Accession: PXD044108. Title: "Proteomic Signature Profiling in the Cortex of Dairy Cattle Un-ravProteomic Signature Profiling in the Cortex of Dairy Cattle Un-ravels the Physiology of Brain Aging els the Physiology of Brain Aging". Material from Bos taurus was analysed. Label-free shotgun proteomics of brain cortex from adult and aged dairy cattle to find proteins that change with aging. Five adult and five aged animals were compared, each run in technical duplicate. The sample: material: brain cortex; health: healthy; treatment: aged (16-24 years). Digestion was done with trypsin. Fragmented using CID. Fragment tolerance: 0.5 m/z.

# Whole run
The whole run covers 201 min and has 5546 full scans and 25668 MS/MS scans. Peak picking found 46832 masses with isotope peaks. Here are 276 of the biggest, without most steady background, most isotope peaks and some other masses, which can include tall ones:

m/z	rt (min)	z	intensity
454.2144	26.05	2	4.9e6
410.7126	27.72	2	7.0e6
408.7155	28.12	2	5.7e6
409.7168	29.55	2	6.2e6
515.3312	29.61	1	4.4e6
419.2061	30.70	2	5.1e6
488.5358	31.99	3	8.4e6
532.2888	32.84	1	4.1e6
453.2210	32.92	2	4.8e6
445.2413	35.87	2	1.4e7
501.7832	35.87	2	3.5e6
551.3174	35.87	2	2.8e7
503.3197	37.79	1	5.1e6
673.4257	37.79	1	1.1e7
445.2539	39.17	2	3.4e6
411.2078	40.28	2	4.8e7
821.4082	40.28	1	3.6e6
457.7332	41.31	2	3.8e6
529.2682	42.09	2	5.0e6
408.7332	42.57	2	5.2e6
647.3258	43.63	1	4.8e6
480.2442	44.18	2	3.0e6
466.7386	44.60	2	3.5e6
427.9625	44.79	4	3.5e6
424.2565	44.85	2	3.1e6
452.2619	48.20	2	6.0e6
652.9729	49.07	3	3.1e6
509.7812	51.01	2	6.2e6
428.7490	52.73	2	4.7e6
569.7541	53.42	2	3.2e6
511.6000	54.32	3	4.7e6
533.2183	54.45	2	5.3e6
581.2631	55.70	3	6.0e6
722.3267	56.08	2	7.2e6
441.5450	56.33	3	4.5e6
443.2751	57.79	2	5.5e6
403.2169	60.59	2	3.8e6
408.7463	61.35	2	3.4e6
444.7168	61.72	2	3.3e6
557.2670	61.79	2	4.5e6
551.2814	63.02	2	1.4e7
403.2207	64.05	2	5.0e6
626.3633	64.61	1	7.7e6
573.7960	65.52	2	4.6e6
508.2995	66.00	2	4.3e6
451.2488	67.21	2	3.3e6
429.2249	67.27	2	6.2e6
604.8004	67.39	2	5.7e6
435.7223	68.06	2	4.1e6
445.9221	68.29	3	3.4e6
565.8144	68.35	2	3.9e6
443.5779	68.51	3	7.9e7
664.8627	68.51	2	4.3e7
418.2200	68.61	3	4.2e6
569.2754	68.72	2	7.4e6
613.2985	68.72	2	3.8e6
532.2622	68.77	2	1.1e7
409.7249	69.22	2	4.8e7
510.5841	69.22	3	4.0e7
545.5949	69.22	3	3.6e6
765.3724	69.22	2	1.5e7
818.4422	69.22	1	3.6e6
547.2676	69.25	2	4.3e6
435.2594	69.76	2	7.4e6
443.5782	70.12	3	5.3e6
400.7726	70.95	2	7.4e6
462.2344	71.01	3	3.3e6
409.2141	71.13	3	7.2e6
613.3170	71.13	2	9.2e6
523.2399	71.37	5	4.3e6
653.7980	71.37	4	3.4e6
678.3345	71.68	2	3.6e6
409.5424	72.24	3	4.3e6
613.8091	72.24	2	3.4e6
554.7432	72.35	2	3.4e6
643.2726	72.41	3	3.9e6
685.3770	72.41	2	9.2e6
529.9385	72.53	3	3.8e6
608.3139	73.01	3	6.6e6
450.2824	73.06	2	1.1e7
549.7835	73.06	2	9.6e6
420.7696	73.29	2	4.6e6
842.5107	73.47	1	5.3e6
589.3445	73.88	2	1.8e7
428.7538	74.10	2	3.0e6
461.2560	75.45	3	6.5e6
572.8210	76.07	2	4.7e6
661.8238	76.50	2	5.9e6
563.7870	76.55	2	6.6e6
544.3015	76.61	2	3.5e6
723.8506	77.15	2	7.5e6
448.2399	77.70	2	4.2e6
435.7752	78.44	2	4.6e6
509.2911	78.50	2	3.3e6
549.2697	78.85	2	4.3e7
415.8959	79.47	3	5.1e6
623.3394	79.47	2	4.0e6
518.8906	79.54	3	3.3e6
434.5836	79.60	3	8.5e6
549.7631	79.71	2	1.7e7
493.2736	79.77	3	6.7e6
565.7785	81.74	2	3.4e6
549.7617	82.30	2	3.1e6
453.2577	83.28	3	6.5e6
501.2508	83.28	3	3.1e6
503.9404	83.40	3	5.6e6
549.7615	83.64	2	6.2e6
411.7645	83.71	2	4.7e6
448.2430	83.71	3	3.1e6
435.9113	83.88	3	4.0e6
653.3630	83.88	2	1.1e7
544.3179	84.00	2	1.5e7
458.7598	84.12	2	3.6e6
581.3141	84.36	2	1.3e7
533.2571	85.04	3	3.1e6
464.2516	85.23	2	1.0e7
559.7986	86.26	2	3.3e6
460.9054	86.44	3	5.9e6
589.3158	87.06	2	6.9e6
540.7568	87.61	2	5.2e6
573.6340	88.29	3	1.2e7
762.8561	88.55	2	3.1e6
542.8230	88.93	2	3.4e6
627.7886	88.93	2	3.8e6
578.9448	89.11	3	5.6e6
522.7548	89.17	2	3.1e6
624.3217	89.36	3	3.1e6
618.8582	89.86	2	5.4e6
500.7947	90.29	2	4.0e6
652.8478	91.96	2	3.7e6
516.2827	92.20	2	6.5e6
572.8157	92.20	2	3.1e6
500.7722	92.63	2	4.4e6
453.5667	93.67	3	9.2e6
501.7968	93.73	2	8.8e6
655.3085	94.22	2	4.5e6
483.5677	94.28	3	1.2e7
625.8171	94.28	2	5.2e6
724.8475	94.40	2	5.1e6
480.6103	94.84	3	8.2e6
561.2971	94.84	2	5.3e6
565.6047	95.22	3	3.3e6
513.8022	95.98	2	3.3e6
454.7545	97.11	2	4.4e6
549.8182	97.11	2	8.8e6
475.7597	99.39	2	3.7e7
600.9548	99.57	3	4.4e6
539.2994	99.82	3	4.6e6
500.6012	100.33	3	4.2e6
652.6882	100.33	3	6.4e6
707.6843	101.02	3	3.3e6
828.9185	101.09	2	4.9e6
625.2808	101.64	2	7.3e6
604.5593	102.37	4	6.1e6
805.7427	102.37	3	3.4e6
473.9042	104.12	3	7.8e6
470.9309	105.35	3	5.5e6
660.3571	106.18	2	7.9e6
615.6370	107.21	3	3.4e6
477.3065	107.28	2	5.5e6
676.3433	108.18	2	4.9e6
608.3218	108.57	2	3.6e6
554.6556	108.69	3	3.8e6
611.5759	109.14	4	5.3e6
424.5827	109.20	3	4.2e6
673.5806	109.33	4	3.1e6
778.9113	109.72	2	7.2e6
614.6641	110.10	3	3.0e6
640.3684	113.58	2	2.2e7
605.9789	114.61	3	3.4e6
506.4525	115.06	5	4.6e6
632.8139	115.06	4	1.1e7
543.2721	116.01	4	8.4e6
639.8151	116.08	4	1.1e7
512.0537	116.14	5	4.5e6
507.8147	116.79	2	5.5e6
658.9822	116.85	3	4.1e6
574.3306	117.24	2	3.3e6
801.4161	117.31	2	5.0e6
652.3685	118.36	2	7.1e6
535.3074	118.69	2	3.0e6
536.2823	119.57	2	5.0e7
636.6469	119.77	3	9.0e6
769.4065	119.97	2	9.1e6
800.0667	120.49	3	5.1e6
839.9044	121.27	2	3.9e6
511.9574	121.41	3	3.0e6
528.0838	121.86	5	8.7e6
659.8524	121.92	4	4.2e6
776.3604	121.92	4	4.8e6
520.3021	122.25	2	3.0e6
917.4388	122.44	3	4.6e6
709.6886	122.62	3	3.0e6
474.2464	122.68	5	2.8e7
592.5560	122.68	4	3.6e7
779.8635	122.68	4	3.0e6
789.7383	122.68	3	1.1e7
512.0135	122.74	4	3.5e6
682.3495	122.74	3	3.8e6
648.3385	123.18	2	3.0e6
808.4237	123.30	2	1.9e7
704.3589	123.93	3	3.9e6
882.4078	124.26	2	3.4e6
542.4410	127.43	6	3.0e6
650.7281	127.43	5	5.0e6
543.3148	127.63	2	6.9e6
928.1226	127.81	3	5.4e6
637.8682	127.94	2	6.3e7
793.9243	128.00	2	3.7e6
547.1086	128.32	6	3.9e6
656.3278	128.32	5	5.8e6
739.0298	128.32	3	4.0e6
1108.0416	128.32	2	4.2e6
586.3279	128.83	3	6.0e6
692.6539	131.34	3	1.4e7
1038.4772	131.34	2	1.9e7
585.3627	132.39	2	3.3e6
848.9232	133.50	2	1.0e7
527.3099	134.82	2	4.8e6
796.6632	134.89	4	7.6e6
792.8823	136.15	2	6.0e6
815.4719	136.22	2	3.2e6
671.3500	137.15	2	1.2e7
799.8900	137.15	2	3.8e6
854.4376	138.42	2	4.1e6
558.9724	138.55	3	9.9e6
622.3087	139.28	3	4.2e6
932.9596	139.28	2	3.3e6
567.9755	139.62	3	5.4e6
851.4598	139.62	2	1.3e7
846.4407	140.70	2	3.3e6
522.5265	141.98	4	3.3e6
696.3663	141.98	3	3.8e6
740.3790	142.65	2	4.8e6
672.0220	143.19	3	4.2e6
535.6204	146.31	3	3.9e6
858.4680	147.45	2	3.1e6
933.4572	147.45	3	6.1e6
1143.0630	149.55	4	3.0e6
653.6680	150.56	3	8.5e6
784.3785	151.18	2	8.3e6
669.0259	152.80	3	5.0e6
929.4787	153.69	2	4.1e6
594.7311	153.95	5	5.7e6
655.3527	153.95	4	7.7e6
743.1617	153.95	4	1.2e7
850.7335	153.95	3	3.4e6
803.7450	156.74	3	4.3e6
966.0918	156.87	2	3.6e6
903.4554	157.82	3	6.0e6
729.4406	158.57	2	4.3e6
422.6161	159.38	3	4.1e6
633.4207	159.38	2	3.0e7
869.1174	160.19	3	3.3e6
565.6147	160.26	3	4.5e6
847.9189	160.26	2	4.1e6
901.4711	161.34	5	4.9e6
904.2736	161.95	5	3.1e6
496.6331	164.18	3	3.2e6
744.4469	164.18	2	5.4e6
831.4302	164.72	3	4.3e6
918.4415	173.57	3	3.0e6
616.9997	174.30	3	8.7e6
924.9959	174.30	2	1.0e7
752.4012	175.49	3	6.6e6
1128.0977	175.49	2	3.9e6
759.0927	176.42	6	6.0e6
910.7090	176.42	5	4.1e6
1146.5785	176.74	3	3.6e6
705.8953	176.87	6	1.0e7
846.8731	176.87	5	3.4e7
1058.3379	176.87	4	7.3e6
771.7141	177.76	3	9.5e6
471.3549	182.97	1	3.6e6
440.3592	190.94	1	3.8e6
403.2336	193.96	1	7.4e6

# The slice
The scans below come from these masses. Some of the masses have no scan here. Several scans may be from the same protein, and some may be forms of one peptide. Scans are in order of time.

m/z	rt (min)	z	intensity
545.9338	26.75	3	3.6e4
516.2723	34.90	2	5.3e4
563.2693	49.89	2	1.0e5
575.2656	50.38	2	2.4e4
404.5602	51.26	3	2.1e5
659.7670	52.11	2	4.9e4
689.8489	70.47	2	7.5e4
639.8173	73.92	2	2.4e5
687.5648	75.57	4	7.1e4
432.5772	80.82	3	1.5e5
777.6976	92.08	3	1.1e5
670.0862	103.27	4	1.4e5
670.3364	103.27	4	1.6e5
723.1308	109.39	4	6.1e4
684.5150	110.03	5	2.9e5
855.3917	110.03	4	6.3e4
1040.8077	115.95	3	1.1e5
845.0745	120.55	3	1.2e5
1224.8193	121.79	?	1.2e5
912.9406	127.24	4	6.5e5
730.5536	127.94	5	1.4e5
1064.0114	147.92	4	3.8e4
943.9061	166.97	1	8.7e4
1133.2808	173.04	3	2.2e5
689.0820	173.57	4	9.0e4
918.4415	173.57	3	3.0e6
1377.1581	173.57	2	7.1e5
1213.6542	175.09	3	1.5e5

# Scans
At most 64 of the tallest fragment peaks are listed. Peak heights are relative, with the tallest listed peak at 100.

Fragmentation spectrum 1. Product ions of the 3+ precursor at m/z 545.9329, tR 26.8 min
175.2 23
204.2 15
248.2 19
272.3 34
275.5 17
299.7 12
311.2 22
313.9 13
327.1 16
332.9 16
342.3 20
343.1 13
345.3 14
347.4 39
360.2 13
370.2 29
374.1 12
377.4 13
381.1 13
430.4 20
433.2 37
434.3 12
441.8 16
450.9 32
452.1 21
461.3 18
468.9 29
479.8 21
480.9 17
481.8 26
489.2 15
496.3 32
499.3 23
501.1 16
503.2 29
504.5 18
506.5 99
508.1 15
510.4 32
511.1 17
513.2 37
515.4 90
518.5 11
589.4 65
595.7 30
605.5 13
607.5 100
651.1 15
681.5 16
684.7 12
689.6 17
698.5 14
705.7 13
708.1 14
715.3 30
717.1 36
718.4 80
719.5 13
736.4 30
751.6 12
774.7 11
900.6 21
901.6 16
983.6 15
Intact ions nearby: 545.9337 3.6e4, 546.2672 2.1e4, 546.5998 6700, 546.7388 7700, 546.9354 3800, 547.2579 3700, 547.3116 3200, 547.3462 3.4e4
Marked peaks: 204.2 -> y2, 607.5 -> y7, 736.4 -> y8, 433.2 -> y9(2+), 461.3 -> y10(2+), 430.4 -> b4, 715.3 -> b7, 900.6 -> b9, 450.9 -> b9(2+), 515.4 -> b10(2+), 681.5 -> b14(2+), 717.1 -> b15(2+), 311.2 -> b3-18, 513.2 -> b5-18, 698.5 -> b7-17, 506.5 -> b10-18(2+), 708.1 -> b15-18(2+)
Peptide: KAETTPSGQEGTSSAGK (confidence 98%)
From: G protein regulated inducer of neurite outgrowth 1 (GPRIN1, F1N748)

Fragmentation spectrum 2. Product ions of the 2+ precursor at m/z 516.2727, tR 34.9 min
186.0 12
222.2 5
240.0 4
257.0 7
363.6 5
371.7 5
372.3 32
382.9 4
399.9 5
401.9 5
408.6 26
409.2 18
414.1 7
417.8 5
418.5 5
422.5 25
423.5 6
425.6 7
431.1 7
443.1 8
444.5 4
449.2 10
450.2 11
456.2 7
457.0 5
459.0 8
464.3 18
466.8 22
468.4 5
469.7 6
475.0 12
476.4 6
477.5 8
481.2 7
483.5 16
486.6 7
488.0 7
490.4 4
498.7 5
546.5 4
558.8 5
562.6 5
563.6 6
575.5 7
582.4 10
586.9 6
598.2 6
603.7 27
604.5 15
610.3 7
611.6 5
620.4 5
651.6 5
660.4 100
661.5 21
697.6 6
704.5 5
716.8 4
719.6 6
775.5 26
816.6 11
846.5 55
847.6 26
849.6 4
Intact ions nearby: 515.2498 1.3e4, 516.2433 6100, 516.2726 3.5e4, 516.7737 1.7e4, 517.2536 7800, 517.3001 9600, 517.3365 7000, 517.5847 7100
Marked peaks: 450.2 -> y4, 660.4 -> y6, 775.5 -> y7, 846.5 -> y8, 186.0 -> b2, 372.3 -> b4, 582.4 -> b6, 661.5 -> y6 13C, 847.6 -> y8 13C
Peptide: GKADPLSSEK (confidence 99%)
From: G protein regulated inducer of neurite outgrowth 1 (GPRIN1, F1N748)

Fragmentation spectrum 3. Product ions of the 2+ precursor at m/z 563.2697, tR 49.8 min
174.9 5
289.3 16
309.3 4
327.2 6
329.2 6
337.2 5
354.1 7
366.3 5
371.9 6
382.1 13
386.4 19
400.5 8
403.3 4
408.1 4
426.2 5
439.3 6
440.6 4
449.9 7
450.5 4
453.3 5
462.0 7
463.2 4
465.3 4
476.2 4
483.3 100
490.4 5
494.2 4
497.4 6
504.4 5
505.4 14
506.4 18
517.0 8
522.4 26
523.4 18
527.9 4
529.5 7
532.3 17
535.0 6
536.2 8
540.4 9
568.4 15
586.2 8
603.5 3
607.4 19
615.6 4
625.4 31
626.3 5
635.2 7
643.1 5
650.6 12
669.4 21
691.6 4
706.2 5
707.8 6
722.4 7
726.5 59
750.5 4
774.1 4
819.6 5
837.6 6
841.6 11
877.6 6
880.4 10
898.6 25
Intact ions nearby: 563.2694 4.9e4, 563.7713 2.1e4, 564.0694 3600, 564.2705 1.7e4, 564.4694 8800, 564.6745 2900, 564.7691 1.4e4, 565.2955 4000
Marked peaks: 289.3 -> y3, 386.4 -> y4, 483.3 -> y5, 540.4 -> y6, 669.4 -> y7, 726.5 -> y8, 841.6 -> y9, 898.6 -> y10, 449.9 -> y10(2+), 506.4 -> y11(2+), 837.6 -> b10, 522.4 -> y6-18, 439.3 -> b6-18, 568.4 -> b7-18, 625.4 -> b8-18, 819.6 -> b10-18, 626.3 -> b8-18 13C
Peptide: GGLGDGEGPPGGR (confidence 99%)
From: Synaptic vesicle glycoprotein 2A (SV2A, Q29397)

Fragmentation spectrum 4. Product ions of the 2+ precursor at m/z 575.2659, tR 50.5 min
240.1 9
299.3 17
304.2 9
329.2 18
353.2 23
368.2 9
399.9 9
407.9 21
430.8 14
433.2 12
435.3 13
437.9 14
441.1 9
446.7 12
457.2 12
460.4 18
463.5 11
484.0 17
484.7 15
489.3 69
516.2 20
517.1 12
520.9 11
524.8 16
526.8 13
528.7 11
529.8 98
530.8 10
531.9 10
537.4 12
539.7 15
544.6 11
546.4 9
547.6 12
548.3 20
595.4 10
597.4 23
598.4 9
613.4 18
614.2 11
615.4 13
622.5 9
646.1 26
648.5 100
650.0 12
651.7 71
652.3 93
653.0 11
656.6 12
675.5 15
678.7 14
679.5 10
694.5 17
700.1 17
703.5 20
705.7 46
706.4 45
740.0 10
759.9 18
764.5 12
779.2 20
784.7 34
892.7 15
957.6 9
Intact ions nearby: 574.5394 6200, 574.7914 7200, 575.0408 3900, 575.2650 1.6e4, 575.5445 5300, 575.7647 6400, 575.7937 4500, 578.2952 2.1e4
Marked peaks: -
Peptide: unknown

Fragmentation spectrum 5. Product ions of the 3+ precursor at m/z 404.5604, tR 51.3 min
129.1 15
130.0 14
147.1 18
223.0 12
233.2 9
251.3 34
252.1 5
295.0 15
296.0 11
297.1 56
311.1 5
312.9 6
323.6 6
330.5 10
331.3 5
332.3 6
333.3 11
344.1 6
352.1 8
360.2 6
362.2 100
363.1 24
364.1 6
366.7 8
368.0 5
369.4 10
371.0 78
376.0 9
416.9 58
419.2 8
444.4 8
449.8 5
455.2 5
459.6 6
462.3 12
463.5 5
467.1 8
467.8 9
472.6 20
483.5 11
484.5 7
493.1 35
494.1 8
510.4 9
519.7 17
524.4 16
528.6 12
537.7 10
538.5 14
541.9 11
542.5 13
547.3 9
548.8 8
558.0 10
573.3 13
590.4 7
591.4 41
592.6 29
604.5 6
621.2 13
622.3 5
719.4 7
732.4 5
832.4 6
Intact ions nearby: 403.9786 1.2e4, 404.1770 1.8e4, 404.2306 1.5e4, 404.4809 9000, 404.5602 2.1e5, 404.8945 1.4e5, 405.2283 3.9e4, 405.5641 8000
Marked peaks: 147.1 -> y1, 333.3 -> y3, 462.3 -> y4, 591.4 -> y5, 719.4 -> y6, 360.2 -> y6(2+), 832.4 -> y7, 416.9 -> y7(2+), 537.7 -> y9(2+), 251.3 -> b2, 493.1 -> b4, 621.2 -> b5, 311.1 -> b5(2+), 376.0 -> b6(2+), 129.1 -> y1-18, 362.2 -> b3-18, 732.4 -> b6-18, 524.4 -> b9-18(2+), 352.1 -> a3, 363.1 -> b3-18 13C, 494.1 -> b4 13C, 622.3 -> b5 13C
Peptide: HLELKEESVK (confidence 99%)
From: Atlastin-1 (ATL1, Q58D72)

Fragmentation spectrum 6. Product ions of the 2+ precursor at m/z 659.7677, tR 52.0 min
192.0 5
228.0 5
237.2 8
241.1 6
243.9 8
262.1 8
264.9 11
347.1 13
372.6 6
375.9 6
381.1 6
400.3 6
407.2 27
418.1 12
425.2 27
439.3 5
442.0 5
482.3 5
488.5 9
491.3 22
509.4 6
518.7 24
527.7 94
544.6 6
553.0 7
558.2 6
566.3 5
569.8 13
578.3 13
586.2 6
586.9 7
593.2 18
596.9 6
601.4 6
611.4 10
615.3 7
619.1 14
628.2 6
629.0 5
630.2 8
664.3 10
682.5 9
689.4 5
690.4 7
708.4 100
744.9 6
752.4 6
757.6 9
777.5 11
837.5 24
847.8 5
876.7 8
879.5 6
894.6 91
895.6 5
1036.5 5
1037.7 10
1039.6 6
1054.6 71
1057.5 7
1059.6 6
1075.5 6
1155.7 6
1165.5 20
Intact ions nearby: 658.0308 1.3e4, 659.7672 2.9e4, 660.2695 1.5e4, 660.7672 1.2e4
Marked peaks: 262.1 -> y2, 708.4 -> y6, 837.5 -> y7, 894.6 -> y8, 1054.6 -> y9, 527.7 -> y9(2+), 1155.7 -> y10, 578.3 -> y10(2+), 482.3 -> b4, 611.4 -> b5, 682.5 -> b6, 1057.5 -> b9, 690.4 -> y6-18, 1036.5 -> y9-18, 1037.7 -> y9-17, 407.2 -> b3-18, 593.2 -> b5-18, 664.3 -> b6-18, 1039.6 -> b9-18, 237.2 -> a2, 425.2 -> b3 or y3, 895.6 -> y8 13C
Peptide: YTC[Carbamidomethyl]GEAPDYDK (confidence 99%)
From: Glutathione S-transferase (GSTM3, Q2KIV8)

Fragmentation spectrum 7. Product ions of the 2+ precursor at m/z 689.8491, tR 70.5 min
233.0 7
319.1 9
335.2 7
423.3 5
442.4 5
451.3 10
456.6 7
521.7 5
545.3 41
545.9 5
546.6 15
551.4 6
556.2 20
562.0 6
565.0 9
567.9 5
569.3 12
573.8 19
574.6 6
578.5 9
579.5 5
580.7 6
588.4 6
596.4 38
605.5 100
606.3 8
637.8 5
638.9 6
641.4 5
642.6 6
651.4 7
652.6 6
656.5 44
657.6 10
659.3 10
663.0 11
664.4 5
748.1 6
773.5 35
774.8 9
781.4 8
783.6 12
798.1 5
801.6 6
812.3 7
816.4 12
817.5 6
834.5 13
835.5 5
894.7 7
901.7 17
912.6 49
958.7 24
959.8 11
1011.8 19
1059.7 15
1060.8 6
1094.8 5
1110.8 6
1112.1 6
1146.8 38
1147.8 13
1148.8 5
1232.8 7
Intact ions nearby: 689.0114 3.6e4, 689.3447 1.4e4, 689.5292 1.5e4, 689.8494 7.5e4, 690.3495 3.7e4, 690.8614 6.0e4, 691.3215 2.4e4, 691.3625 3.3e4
Marked peaks: 545.3 -> y5, 773.5 -> y7, 901.7 -> y8, 451.3 -> y8(2+), 958.7 -> y9, 1059.7 -> y10, 1146.8 -> y11, 834.5 -> b8, 1232.8 -> b12, 565.0 -> y11-18(2+), 588.4 -> b6-18, 816.4 -> b8-18, 578.5 -> a6, 835.5 -> b8 13C, 959.8 -> y9 13C, 1060.8 -> y10 13C, 1147.8 -> y11 13C
Peptide: TMSTGQVEPTSLK (confidence 99%)
From: G protein regulated inducer of neurite outgrowth 1 (GPRIN1, F1N748)

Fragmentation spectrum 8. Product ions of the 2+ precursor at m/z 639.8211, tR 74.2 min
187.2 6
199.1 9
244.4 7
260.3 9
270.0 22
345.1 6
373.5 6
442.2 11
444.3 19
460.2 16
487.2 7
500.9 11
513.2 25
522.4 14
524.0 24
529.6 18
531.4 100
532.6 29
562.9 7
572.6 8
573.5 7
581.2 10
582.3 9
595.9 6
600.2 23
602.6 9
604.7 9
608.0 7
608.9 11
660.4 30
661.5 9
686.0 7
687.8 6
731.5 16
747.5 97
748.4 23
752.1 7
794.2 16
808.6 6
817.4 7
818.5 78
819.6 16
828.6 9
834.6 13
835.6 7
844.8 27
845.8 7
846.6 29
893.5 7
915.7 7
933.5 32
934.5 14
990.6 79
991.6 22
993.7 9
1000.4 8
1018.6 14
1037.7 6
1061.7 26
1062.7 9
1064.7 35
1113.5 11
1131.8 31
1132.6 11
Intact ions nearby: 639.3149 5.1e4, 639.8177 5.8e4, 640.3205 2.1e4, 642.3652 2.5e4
Marked peaks: 373.5 -> y3, 444.3 -> y4, 660.4 -> y6, 747.5 -> y7, 818.5 -> y8, 933.5 -> y9, 990.6 -> y10, 1061.7 -> y11, 345.1 -> b4, 460.2 -> b5, 1018.6 -> b11, 1131.8 -> b12, 915.7 -> y9-18, 199.1 -> b2-18, 270.0 -> b3-18, 442.2 -> b5-18, 513.2 -> b6-18, 600.2 -> b7-18, 1000.4 -> b11-18, 1113.5 -> b12-18, 260.3 -> y2 or a3, 531.4 -> y5 or b6, 661.5 -> y6 13C, 748.4 -> y7 13C, 819.6 -> y8 13C, 934.5 -> y9 13C, 991.6 -> y10 13C, 1062.7 -> y11 13C, 1132.6 -> b12 13C
Peptide: DTAGDASESALLK isolated at M+1 (confidence 90%); else ESAFEPSSGLVR (confidence 5%)
More than one peptide fits the precursor and some of the fragments.
From: Sodium/potassium-transporting ATPase subunit alpha-2 (ATP1A2, A2VDL6)

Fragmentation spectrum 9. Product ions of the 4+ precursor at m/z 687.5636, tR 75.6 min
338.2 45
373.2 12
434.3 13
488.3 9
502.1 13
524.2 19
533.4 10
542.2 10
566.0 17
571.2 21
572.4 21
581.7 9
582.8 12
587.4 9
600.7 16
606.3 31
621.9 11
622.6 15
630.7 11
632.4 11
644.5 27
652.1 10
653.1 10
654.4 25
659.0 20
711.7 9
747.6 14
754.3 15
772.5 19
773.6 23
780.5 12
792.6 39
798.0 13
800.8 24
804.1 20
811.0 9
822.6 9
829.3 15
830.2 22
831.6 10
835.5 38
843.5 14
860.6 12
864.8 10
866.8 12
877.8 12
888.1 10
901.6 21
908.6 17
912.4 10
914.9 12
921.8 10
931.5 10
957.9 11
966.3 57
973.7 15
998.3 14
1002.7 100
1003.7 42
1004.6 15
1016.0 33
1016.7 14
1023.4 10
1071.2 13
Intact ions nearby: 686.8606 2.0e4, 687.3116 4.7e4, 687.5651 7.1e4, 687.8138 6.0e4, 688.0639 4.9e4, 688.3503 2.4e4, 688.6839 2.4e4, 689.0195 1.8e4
Marked peaks: 338.2 -> y2, 524.2 -> y4, 772.5 -> y6, 901.6 -> y7, 908.6 -> y15(2+), 606.3 -> y15(3+), 966.3 -> y16(2+), 835.5 -> y21(3+), 373.2 -> b3, 488.3 -> b4, 931.5 -> b8, 654.4 -> y5-17
Peptide: DKEDTQVDSEARPMKDETFGEYR isolated at M+1 (confidence 75%)
From: Neural cell adhesion molecule L1 (L1CAM, E1BBI3), if the peptide is right

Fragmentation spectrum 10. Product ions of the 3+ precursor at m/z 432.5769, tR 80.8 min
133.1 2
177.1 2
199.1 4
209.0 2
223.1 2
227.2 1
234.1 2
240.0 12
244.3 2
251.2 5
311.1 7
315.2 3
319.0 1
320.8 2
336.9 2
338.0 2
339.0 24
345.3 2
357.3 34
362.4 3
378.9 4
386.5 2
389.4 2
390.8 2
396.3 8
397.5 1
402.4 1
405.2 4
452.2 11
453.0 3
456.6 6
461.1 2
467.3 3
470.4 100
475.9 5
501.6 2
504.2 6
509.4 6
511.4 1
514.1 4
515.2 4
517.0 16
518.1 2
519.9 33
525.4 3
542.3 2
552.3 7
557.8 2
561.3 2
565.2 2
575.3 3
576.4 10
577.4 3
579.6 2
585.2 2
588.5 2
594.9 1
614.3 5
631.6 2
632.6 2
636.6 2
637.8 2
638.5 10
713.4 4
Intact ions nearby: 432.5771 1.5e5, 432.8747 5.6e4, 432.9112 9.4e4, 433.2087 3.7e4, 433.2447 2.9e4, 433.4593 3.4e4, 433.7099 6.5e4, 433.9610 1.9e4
Marked peaks: 576.4 -> y5, 713.4 -> y6, 519.9 -> y9(2+), 452.2 -> b4-18, 517.0 -> b9-18(2+), 357.3 -> b3 or y6(2+), 470.4 -> b4 or y8(2+), 577.4 -> y5 13C
Peptide: EQVLLHQMAVK (confidence 95%)
From: Neural cell adhesion molecule L1 (L1CAM, E1BBI3)

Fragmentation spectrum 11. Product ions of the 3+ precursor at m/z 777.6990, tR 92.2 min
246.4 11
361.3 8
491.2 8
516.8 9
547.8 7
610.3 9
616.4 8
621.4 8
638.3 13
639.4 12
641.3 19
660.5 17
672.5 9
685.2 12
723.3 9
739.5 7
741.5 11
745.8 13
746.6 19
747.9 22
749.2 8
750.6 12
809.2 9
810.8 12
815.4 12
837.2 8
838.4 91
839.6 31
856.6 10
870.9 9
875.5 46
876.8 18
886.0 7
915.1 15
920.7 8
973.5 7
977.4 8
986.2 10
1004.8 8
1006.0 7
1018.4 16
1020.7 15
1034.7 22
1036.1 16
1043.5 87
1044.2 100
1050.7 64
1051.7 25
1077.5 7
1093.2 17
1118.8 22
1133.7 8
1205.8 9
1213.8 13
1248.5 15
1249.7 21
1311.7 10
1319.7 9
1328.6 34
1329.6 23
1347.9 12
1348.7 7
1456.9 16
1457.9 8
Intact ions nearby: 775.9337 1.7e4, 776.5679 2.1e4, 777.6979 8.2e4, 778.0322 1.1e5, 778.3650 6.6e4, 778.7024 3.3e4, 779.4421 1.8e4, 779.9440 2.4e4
Marked peaks: 246.4 -> y2, 361.3 -> y3, 660.5 -> y5, 875.5 -> y7, 1118.8 -> y9, 641.3 -> y10(2+), 638.3 -> b5, 838.4 -> b7, 1050.7 -> b9, 1328.6 -> b11, 1456.9 -> b12, 986.2 -> b16(2+), 1043.5 -> b17(2+), 1093.2 -> b18(2+), 621.4 -> b5-17, 920.7 -> b15-18(2+), 1034.7 -> b17-18(2+), 739.5 -> a6, 839.6 -> b7 13C, 1051.7 -> b9 13C, 1329.6 -> b11 13C, 1457.9 -> b12 13C
Peptide: RYTC[Carbamidomethyl]GEAPDYDKSQWLDVK (confidence 99%)
From: Glutathione S-transferase (GSTM3, Q2KIV8)

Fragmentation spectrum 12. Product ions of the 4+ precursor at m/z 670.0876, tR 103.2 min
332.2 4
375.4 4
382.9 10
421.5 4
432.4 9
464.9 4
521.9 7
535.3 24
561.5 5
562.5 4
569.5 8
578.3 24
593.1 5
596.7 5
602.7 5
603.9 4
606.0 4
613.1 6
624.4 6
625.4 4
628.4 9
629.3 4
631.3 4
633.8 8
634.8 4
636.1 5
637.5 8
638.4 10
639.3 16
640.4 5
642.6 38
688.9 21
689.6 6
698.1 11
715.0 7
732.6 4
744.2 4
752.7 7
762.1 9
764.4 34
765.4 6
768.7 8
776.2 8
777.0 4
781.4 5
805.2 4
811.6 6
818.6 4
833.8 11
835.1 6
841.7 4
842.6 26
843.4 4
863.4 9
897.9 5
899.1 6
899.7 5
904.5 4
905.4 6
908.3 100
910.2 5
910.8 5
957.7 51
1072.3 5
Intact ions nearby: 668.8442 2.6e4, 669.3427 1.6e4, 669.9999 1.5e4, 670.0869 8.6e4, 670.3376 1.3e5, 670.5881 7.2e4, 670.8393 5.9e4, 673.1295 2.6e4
Marked peaks: 535.3 -> y4, 764.4 -> y6, 382.9 -> y6(2+), 863.4 -> y7, 432.4 -> y7(2+), 698.1 -> y12(2+), 762.1 -> y13(2+), 818.6 -> y14(2+), 578.3 -> b11(2+), 642.6 -> b12(2+), 842.6 -> b16(2+), 908.3 -> b17(2+), 957.7 -> b18(2+), 1072.3 -> b20(2+), 768.7 -> b21(3+), 688.9 -> y12-18(2+), 833.8 -> b16-18(2+) or b16-17(2+), 765.4 -> y6 13C
Peptide: IHHGALVLSNLQPSDTMVTQC[Carbamidomethyl]EAR (confidence 99%)
From: Neural cell adhesion molecule L1 (L1CAM, E1BBI3)

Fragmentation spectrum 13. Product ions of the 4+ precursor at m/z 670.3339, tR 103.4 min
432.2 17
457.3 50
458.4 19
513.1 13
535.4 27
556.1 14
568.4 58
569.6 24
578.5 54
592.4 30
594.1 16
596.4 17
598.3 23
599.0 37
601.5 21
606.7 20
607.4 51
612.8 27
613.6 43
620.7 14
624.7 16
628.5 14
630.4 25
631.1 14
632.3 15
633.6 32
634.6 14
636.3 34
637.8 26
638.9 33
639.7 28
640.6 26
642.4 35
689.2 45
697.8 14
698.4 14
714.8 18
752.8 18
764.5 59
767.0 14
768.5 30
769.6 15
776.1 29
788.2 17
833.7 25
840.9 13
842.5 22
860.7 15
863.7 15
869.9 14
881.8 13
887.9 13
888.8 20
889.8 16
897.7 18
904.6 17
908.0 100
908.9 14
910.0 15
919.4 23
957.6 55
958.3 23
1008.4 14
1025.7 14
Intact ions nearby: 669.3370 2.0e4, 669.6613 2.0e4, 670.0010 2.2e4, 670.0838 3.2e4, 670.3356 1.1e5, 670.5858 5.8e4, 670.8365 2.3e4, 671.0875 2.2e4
Marked peaks: 535.4 -> y4, 764.5 -> y6, 697.8 -> y12(2+), 578.5 -> b11(2+), 642.4 -> b12(2+), 842.5 -> b16(2+), 908.0 -> b17(2+), 957.6 -> b18(2+), 638.9 -> b18(3+)
Peptide: IHHGALVLSNLQPSDTMVTQC[Carbamidomethyl]EAR isolated at M+1 (confidence 50%)
From: Neural cell adhesion molecule L1 (L1CAM, E1BBI3), if the peptide is right

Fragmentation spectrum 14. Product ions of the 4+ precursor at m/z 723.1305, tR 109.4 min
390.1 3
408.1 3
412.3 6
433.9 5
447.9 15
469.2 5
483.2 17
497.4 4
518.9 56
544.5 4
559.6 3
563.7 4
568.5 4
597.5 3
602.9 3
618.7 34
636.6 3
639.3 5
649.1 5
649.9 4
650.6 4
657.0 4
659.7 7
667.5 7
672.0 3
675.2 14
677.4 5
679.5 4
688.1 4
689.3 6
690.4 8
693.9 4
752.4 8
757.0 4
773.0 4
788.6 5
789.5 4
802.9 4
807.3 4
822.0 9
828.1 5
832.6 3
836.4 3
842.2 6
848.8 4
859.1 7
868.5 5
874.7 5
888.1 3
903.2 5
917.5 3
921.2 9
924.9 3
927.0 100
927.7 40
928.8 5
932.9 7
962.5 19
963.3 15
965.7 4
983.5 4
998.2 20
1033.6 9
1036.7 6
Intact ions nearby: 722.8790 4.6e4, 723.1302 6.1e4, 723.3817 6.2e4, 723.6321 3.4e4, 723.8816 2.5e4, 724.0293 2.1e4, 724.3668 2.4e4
Marked peaks: 927.0 -> y16(2+), 618.7 -> y16(3+), 962.5 -> y17(2+), 998.2 -> y18(2+), 1033.6 -> y19(2+), 497.4 -> b5, 752.4 -> b8, 447.9 -> b10(2+), 483.2 -> b11(2+), 1036.7 -> b12, 518.9 -> b12(2+)
Peptide: VRPGSALAAAAAPPEAVEPVRDVSWDEK isolated at M+1 (confidence 90%)
From: G protein regulated inducer of neurite outgrowth 1 (GPRIN1, F1N748)

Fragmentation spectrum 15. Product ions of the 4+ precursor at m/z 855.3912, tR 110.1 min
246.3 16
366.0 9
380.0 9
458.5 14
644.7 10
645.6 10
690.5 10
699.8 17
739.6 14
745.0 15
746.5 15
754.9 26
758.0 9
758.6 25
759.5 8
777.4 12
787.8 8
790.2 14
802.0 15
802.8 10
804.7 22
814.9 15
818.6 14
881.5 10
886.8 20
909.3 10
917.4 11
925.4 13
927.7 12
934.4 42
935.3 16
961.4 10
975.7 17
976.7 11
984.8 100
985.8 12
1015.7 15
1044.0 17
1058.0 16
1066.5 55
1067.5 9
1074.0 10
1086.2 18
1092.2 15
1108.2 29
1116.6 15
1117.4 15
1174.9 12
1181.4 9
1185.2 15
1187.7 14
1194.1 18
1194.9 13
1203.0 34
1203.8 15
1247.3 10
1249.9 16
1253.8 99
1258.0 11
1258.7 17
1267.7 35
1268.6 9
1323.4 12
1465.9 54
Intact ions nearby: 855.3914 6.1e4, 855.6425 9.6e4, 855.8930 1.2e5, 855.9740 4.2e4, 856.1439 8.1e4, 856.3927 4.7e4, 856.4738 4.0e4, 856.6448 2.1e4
Marked peaks: 927.7 -> y7, 804.7 -> y13(2+), 934.4 -> y15(2+), 984.8 -> y16(2+), 745.0 -> y18(3+), 1203.0 -> y20(2+), 758.6 -> b6, 380.0 -> b6(2+), 886.8 -> b7, 1015.7 -> b8, 1187.7 -> b10, 1181.4 -> b20-18(2+), 759.5 -> b6 13C
Peptide: VDRNSWQEGDTYTC[Carbamidomethyl]VVMHEALHNHYTQK (confidence 90%)
From: Ig-like domain-containing protein (A0A3Q1M3L6)

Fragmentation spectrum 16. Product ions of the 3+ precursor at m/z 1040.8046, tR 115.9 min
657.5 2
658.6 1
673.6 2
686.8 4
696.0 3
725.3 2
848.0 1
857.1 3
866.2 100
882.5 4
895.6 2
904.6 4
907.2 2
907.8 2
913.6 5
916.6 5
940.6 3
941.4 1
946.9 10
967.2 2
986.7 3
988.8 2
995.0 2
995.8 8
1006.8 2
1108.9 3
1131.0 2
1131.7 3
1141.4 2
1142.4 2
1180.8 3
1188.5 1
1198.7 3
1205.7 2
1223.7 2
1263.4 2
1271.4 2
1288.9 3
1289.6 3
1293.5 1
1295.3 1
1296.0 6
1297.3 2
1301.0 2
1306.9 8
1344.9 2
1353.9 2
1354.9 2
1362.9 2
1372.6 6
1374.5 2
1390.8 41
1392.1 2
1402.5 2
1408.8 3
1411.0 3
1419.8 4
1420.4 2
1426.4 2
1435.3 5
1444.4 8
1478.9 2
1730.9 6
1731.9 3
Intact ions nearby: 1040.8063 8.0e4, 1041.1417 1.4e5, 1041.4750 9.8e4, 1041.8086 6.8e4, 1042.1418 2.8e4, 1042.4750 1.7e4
Marked peaks: 1180.8 -> y10, 1408.8 -> y12, 1730.9 -> y15, 866.2 -> y15(2+), 916.6 -> y16(2+), 967.2 -> y17(2+), 995.8 -> y18(2+), 1198.7 -> y21(2+), 1306.9 -> y23(2+), 1419.8 -> y25(2+), 946.9 -> y25(3+), 725.3 -> b7, 1131.7 -> b10, 1289.6 -> b12, 1390.8 -> b13, 913.6 -> b17(2+), 1444.4 -> b26(2+), 904.6 -> b17-18(2+), 1223.7 -> b23-18(2+), 1353.9 -> b25-18(2+), 1435.3 -> b26-18(2+), 1731.9 -> y15 13C
Peptide: NGQ[Ammonia-loss]PESEDKYGTTPPQLDADSSYFLYSK (confidence 35%); else N[Ammonia-loss]GQPESEDKYGTTPPQLDADSSYFLYSK (confidence 35%)
The site of the modification is ambiguous.
From: Ig-like domain-containing protein (A0A3Q1M3L6), if the peptide is right

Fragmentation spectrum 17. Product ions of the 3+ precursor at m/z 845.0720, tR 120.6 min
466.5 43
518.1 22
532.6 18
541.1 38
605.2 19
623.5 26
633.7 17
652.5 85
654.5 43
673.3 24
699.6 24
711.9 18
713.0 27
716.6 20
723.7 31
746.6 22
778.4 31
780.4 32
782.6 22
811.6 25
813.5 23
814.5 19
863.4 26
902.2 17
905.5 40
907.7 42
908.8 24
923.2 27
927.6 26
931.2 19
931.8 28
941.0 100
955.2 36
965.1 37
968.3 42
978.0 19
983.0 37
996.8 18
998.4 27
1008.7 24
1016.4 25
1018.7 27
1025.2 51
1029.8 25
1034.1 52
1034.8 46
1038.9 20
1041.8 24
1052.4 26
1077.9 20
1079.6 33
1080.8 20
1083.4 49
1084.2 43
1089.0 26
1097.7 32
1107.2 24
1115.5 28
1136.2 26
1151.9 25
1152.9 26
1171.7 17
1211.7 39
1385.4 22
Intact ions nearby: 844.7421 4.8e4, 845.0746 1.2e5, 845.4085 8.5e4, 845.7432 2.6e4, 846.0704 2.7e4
Marked peaks: 466.5 -> y3, 652.5 -> y4, 723.7 -> y5, 780.4 -> y6, 996.8 -> y8, 1083.4 -> y9, 1211.7 -> y10, 1079.6 -> b9, 605.2 -> b10(2+), 941.0 -> b17(2+), 1034.1 -> b18(2+), 1115.5 -> b19(2+), 716.6 -> b12-18(2+), 1025.2 -> b18-18(2+)
Peptide: TIHQEDELIEIQSDTGAWYQR isolated at M+1 (confidence 85%)
From: Synaptic vesicle glycoprotein 2A (SV2A, Q29397)

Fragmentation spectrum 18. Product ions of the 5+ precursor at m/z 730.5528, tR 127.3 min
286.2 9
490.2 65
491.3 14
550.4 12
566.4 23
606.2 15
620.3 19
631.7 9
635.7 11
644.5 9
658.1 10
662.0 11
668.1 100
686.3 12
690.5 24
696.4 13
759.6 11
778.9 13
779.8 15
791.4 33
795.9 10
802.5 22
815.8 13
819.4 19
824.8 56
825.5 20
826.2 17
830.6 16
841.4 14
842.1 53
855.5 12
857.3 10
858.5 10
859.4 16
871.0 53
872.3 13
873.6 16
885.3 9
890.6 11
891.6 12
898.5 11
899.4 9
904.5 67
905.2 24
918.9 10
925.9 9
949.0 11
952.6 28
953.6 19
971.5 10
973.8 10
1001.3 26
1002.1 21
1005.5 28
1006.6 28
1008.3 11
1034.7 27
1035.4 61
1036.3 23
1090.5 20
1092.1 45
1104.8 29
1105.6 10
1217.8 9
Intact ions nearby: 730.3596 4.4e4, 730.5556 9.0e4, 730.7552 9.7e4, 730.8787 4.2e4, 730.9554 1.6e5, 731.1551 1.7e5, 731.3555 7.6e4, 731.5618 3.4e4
Marked peaks: 566.4 -> y5, 791.4 -> y15(2+), 855.5 -> y16(2+), 904.5 -> y17(2+), 952.6 -> y18(2+), 1001.3 -> y19(2+), 668.1 -> y19(3+), 286.2 -> b3, 824.8 -> b14(2+), 873.6 -> b15(2+), 1035.4 -> b18(2+), 696.4 -> y6-17
Peptide: AVDPTC[Carbamidomethyl]KPSPC[Carbamidomethyl]DC[Carbamidomethyl]C[Carbamidomethyl]PPPELPGGPSVFIFPPKPK (confidence 90%)
From: Ig-like domain-containing protein (A0A3Q1M3L6)

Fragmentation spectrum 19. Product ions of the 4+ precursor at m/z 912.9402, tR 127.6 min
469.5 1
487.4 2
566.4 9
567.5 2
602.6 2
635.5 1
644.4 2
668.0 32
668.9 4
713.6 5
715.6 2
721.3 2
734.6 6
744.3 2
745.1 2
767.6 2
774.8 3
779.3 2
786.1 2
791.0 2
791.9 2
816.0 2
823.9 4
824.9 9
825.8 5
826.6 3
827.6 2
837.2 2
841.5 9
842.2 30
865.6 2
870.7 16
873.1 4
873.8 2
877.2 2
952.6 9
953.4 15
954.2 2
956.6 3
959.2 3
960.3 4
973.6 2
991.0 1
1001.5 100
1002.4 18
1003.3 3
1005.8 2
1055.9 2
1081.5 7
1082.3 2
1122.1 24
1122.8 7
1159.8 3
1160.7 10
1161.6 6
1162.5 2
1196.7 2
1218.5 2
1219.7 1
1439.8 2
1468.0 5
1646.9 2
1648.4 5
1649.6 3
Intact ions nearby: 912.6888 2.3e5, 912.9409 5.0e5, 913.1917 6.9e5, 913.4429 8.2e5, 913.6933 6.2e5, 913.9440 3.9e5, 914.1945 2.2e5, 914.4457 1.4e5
Same neutral mass as scan 18, in a different charge state and at about the same time. The peaks in common include that scan's b14(2+), y5, y15(2+), y18(2+), y19(2+) and y19(3+).
Marked peaks: 566.4 -> y5, 713.6 -> y6, 1159.8 -> y10, 1468.0 -> y14, 734.6 -> y14(2+), 791.0 -> y15(2+), 952.6 -> y18(2+), 1001.5 -> y19(2+), 668.0 -> y19(3+), 1081.5 -> y20(2+), 721.3 -> y20(3+), 774.8 -> y21(3+), 1122.1 -> y30(3+), 644.4 -> b6, 824.9 -> b14(2+), 841.5 -> a8, 567.5 -> y5 13C
Peptide: AVDPTC[Carbamidomethyl]KPSPC[Carbamidomethyl]DC[Carbamidomethyl]C[Carbamidomethyl]PPPELPGGPSVFIFPPKPK (confidence 99%)
From: Ig-like domain-containing protein (A0A3Q1M3L6)

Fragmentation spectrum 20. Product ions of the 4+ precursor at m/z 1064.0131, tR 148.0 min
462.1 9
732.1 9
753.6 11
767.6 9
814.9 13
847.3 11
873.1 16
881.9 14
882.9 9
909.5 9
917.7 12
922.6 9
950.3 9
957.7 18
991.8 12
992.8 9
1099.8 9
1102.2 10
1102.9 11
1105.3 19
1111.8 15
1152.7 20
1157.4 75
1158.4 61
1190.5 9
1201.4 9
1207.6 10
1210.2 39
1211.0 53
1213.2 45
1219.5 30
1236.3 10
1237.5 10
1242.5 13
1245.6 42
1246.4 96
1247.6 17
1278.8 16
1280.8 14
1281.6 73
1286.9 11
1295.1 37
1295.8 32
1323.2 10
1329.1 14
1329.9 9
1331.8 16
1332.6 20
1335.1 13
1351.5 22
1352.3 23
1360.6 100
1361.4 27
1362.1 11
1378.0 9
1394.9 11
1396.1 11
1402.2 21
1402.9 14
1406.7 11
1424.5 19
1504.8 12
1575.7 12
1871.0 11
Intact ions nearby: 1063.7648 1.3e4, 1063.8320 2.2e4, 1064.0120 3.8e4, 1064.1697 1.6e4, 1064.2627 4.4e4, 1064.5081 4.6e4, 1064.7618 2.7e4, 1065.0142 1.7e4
Marked peaks: 1102.9 -> y20(2+), 1211.0 -> y22(2+), 1246.4 -> y23(2+), 1281.6 -> y24(2+), 1332.6 -> y25(2+), 1424.5 -> y28(2+), 950.3 -> y28(3+), 1219.5 -> y34(3+), 1335.1 -> y37(3+), 922.6 -> b8, 462.1 -> b8(2+), 1245.6 -> b10, 732.1 -> b12(2+), 767.6 -> b13(2+), 881.9 -> b16(2+), 917.7 -> b17(2+), 1278.8 -> b35(3+), 1323.2 -> y25-18(2+), 1360.6 -> y26(2+) or b38(3+), 1504.8 -> y29(2+) or b28-18(2+)
Peptide: IHFISPNIYC[Carbamidomethyl]C[Carbamidomethyl]GAGTAADTDMTTQLISSN[Deamidated]LELHSLSTGR (confidence 40%); else IHFISPNIYC[Carbamidomethyl]C[Carbamidomethyl]GAGTAADTDMTTQLISSNLELHSLSTGR isolated at M+1 (confidence 20%); else IHFISPNIYC[Carbamidomethyl]C[Carbamidomethyl]GAGTAADTDMTTQ[Deamidated]LISSNLELHSLSTGR (confidence 10%)
From: Proteasome subunit beta (PSMB7, A0A3Q1MJY0), if the peptide is right

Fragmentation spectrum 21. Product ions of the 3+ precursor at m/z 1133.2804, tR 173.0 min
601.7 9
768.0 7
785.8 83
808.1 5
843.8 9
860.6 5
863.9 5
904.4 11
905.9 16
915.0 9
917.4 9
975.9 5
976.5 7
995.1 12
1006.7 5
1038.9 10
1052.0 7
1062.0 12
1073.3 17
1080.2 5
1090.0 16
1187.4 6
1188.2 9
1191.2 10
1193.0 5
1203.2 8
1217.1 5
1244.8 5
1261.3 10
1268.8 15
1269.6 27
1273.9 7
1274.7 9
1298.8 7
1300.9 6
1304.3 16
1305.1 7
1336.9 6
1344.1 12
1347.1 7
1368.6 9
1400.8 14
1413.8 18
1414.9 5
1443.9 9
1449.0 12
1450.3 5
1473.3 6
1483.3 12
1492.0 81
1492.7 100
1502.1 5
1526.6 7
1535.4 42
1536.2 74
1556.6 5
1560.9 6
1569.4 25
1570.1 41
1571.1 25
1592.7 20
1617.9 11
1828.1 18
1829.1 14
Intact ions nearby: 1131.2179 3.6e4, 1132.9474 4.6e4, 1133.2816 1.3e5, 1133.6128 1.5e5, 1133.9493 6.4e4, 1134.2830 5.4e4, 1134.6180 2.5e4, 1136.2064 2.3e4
Marked peaks: 601.7 -> y5, 863.9 -> y7, 976.5 -> y8, 1570.1 -> y14, 785.8 -> y14(2+), 975.9 -> y18(2+), 1187.4 -> y23(2+), 1268.8 -> y24(2+), 1304.3 -> y25(2+), 1492.0 -> y28(2+), 995.1 -> y28(3+), 1535.4 -> y29(2+), 1062.0 -> y30(3+), 1828.1 -> b18, 1569.4 -> b30(2+), 1526.6 -> y29-18(2+), 1006.7 -> b9-18, 905.9 -> b18-18(2+), 1090.0 -> y9 or y31-17(3+), 1571.1 -> y14 13C, 1829.1 -> b18 13C
Peptide: LTISPDYAYGATGHPGIIPPNATLIFDVELLK isolated at M+1 (confidence 80%); else LTISPDYAYGATGHPGIIPPN[Deamidated]ATLIFDVELLK (confidence 5%)
The extra dalton could be deamidation or an isotope peak.
From: Peptidyl-prolyl cis-trans isomerase FKBP1A (FKBP1A, P18203)

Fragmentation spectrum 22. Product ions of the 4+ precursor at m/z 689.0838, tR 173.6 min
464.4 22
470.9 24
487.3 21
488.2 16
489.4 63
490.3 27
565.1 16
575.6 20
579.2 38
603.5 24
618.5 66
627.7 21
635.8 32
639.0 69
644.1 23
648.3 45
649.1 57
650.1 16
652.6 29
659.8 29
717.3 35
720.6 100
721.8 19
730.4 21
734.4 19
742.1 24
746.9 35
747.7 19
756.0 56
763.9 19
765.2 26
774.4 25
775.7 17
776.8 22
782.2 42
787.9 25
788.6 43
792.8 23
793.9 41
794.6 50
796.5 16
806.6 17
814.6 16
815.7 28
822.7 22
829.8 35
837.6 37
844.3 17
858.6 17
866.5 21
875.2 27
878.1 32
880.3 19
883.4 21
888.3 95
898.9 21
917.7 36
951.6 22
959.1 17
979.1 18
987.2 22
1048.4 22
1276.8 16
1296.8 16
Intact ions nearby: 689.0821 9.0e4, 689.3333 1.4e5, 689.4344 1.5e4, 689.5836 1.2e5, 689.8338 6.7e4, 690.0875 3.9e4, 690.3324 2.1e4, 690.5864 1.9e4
Marked peaks: 489.4 -> y3, 618.5 -> y4, 717.3 -> y5, 788.6 -> y6, 1276.8 -> y10, 639.0 -> y10(2+), 720.6 -> y11(2+), 793.9 -> y12(2+), 837.6 -> y13(2+), 888.3 -> y14(2+), 880.3 -> b8, 787.9 -> b14(2+), 575.6 -> b11-18(2+), 649.1 -> b12-18(2+), 490.3 -> y3 13C
Peptide: STVSLTC[Carbamidomethyl]MVTSFYPDYIAVEWQR (confidence 99%)
From: Ig-like domain-containing protein (A0A3Q1M3L6)

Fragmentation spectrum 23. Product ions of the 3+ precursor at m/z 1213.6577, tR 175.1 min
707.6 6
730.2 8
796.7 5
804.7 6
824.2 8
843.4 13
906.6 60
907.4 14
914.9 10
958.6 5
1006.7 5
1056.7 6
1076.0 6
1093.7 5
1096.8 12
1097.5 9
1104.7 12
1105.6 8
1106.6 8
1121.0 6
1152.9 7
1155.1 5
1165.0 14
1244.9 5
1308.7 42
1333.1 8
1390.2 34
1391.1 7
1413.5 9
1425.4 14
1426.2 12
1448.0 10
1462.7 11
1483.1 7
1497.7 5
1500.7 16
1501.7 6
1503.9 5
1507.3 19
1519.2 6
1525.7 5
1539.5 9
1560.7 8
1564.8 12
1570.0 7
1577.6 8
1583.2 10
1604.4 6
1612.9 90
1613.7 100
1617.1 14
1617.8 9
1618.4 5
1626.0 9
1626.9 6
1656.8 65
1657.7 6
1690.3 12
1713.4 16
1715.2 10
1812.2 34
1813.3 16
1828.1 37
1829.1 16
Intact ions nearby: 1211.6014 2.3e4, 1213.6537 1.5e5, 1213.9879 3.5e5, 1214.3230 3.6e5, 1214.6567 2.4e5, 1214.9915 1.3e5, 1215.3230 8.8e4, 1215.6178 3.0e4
Marked peaks: 958.6 -> y8, 1715.2 -> y15, 1812.2 -> y16, 906.6 -> y16(2+), 1096.8 -> y20(2+), 1308.7 -> y25(2+), 1390.2 -> y26(2+), 1425.4 -> y27(2+), 1507.3 -> y28(2+), 1612.9 -> y30(2+), 1076.0 -> y30(3+), 1656.8 -> y31(2+), 1713.4 -> y32(2+), 1152.9 -> b11, 1448.0 -> b14, 1828.1 -> b18, 914.9 -> b18(2+), 1626.0 -> b31(2+), 1690.3 -> b32(2+), 1006.7 -> b9-18, 1560.7 -> b30-18(2+), 1617.1 -> b31-18(2+), 1165.0 -> b33(3+) or y21(2+), 1813.3 -> y16 13C, 1829.1 -> b18 13C
Peptide: LTISPDYAYGATGHPGIIPPNATLIFDVELLKLE (confidence 99%)
From: Peptidyl-prolyl cis-trans isomerase FKBP1A (FKBP1A, P18203)

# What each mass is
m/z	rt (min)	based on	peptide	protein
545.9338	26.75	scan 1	KAETTPSGQEGTSSAGK	GPRIN1
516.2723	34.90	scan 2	GKADPLSSEK	GPRIN1
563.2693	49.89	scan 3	GGLGDGEGPPGGR	SV2A
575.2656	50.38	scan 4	unknown	-
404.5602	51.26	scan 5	HLELKEESVK	ATL1
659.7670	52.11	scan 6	YTC[Carbamidomethyl]GEAPDYDK	GSTM3
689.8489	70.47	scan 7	TMSTGQVEPTSLK	GPRIN1
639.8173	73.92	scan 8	DTAGDASESALLK isolated at M+1	ATP1A2
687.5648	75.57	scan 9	DKEDTQVDSEARPMKDETFGEYR isolated at M+1 (uncertain)	L1CAM, if the peptide is right
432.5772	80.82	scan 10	EQVLLHQMAVK	L1CAM
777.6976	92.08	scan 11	RYTC[Carbamidomethyl]GEAPDYDKSQWLDVK	GSTM3
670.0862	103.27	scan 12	IHHGALVLSNLQPSDTMVTQC[Carbamidomethyl]EAR	L1CAM
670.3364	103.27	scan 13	IHHGALVLSNLQPSDTMVTQC[Carbamidomethyl]EAR isolated at M+1 (only a guess)	L1CAM, if the peptide is right
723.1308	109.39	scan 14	VRPGSALAAAAAPPEAVEPVRDVSWDEK isolated at M+1	GPRIN1
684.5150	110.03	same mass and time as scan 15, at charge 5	VDRNSWQEGDTYTC[Carbamidomethyl]VVMHEALHNHYTQK	Ig-like domain-containing protein (A0A3Q1M3L6)
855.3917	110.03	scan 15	VDRNSWQEGDTYTC[Carbamidomethyl]VVMHEALHNHYTQK	Ig-like domain-containing protein (A0A3Q1M3L6)
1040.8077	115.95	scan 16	NGQ[Ammonia-loss]PESEDKYGTTPPQLDADSSYFLYSK (only a guess)	Ig-like domain-containing protein (A0A3Q1M3L6), if the peptide is right
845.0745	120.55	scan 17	TIHQEDELIEIQSDTGAWYQR isolated at M+1	SV2A
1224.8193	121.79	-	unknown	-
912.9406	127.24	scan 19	AVDPTC[Carbamidomethyl]KPSPC[Carbamidomethyl]DC[Carbamidomethyl]C[Carbamidomethyl]PPPELPGGPSVFIFPPKPK	Ig-like domain-containing protein (A0A3Q1M3L6)
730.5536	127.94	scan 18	AVDPTC[Carbamidomethyl]KPSPC[Carbamidomethyl]DC[Carbamidomethyl]C[Carbamidomethyl]PPPELPGGPSVFIFPPKPK	Ig-like domain-containing protein (A0A3Q1M3L6)
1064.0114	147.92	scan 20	IHFISPNIYC[Carbamidomethyl]C[Carbamidomethyl]GAGTAADTDMTTQLISSN[Deamidated]LELHSLSTGR (only a guess)	PSMB7, if the peptide is right
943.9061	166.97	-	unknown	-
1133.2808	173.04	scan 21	LTISPDYAYGATGHPGIIPPNATLIFDVELLK isolated at M+1 (uncertain)	FKBP1A
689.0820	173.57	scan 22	STVSLTC[Carbamidomethyl]MVTSFYPDYIAVEWQR	Ig-like domain-containing protein (A0A3Q1M3L6)
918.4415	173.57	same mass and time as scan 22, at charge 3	STVSLTC[Carbamidomethyl]MVTSFYPDYIAVEWQR	Ig-like domain-containing protein (A0A3Q1M3L6)
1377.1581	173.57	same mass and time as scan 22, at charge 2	STVSLTC[Carbamidomethyl]MVTSFYPDYIAVEWQR	Ig-like domain-containing protein (A0A3Q1M3L6)
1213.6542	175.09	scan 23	LTISPDYAYGATGHPGIIPPNATLIFDVELLKLE	FKBP1A

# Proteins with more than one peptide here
- Scans 1, 2, 7 and 14: 4 peptides of G protein regulated inducer of neurite outgrowth 1 (GPRIN1, F1N748). These scans cover residues 368-380, 484-493, 597-613 and 845-872 of its 963 residues.
- Scans 3 and 17: 2 peptides of Synaptic vesicle glycoprotein 2A (SV2A, Q29397). These scans cover residues 124-136 and 399-419 of its 742 residues.
- Scans 6 and 11: 2 peptides of Glutathione S-transferase (GSTM3, Q2KIV8). These scans cover residues 36-54 of its 225 residues.
- Scans 10 and 12: 2 peptides of Neural cell adhesion molecule L1 (L1CAM, E1BBI3). These scans cover residues 384-407 and 1093-1103 of its 1257 residues. Scans 9 and 13 may belong here too.
- Scans 15, 18, 19 and 22: 3 peptides of Ig-like domain-containing protein (A0A3Q1M3L6). These scans cover residues 122-154, 267-289 and 320-347 of its 425 residues. Scan 16 may belong here too.
- Scans 21 and 23: 2 peptides of Peptidyl-prolyl cis-trans isomerase FKBP1A (FKBP1A, P18203). These scans cover residues 75-108 of its 108 residues.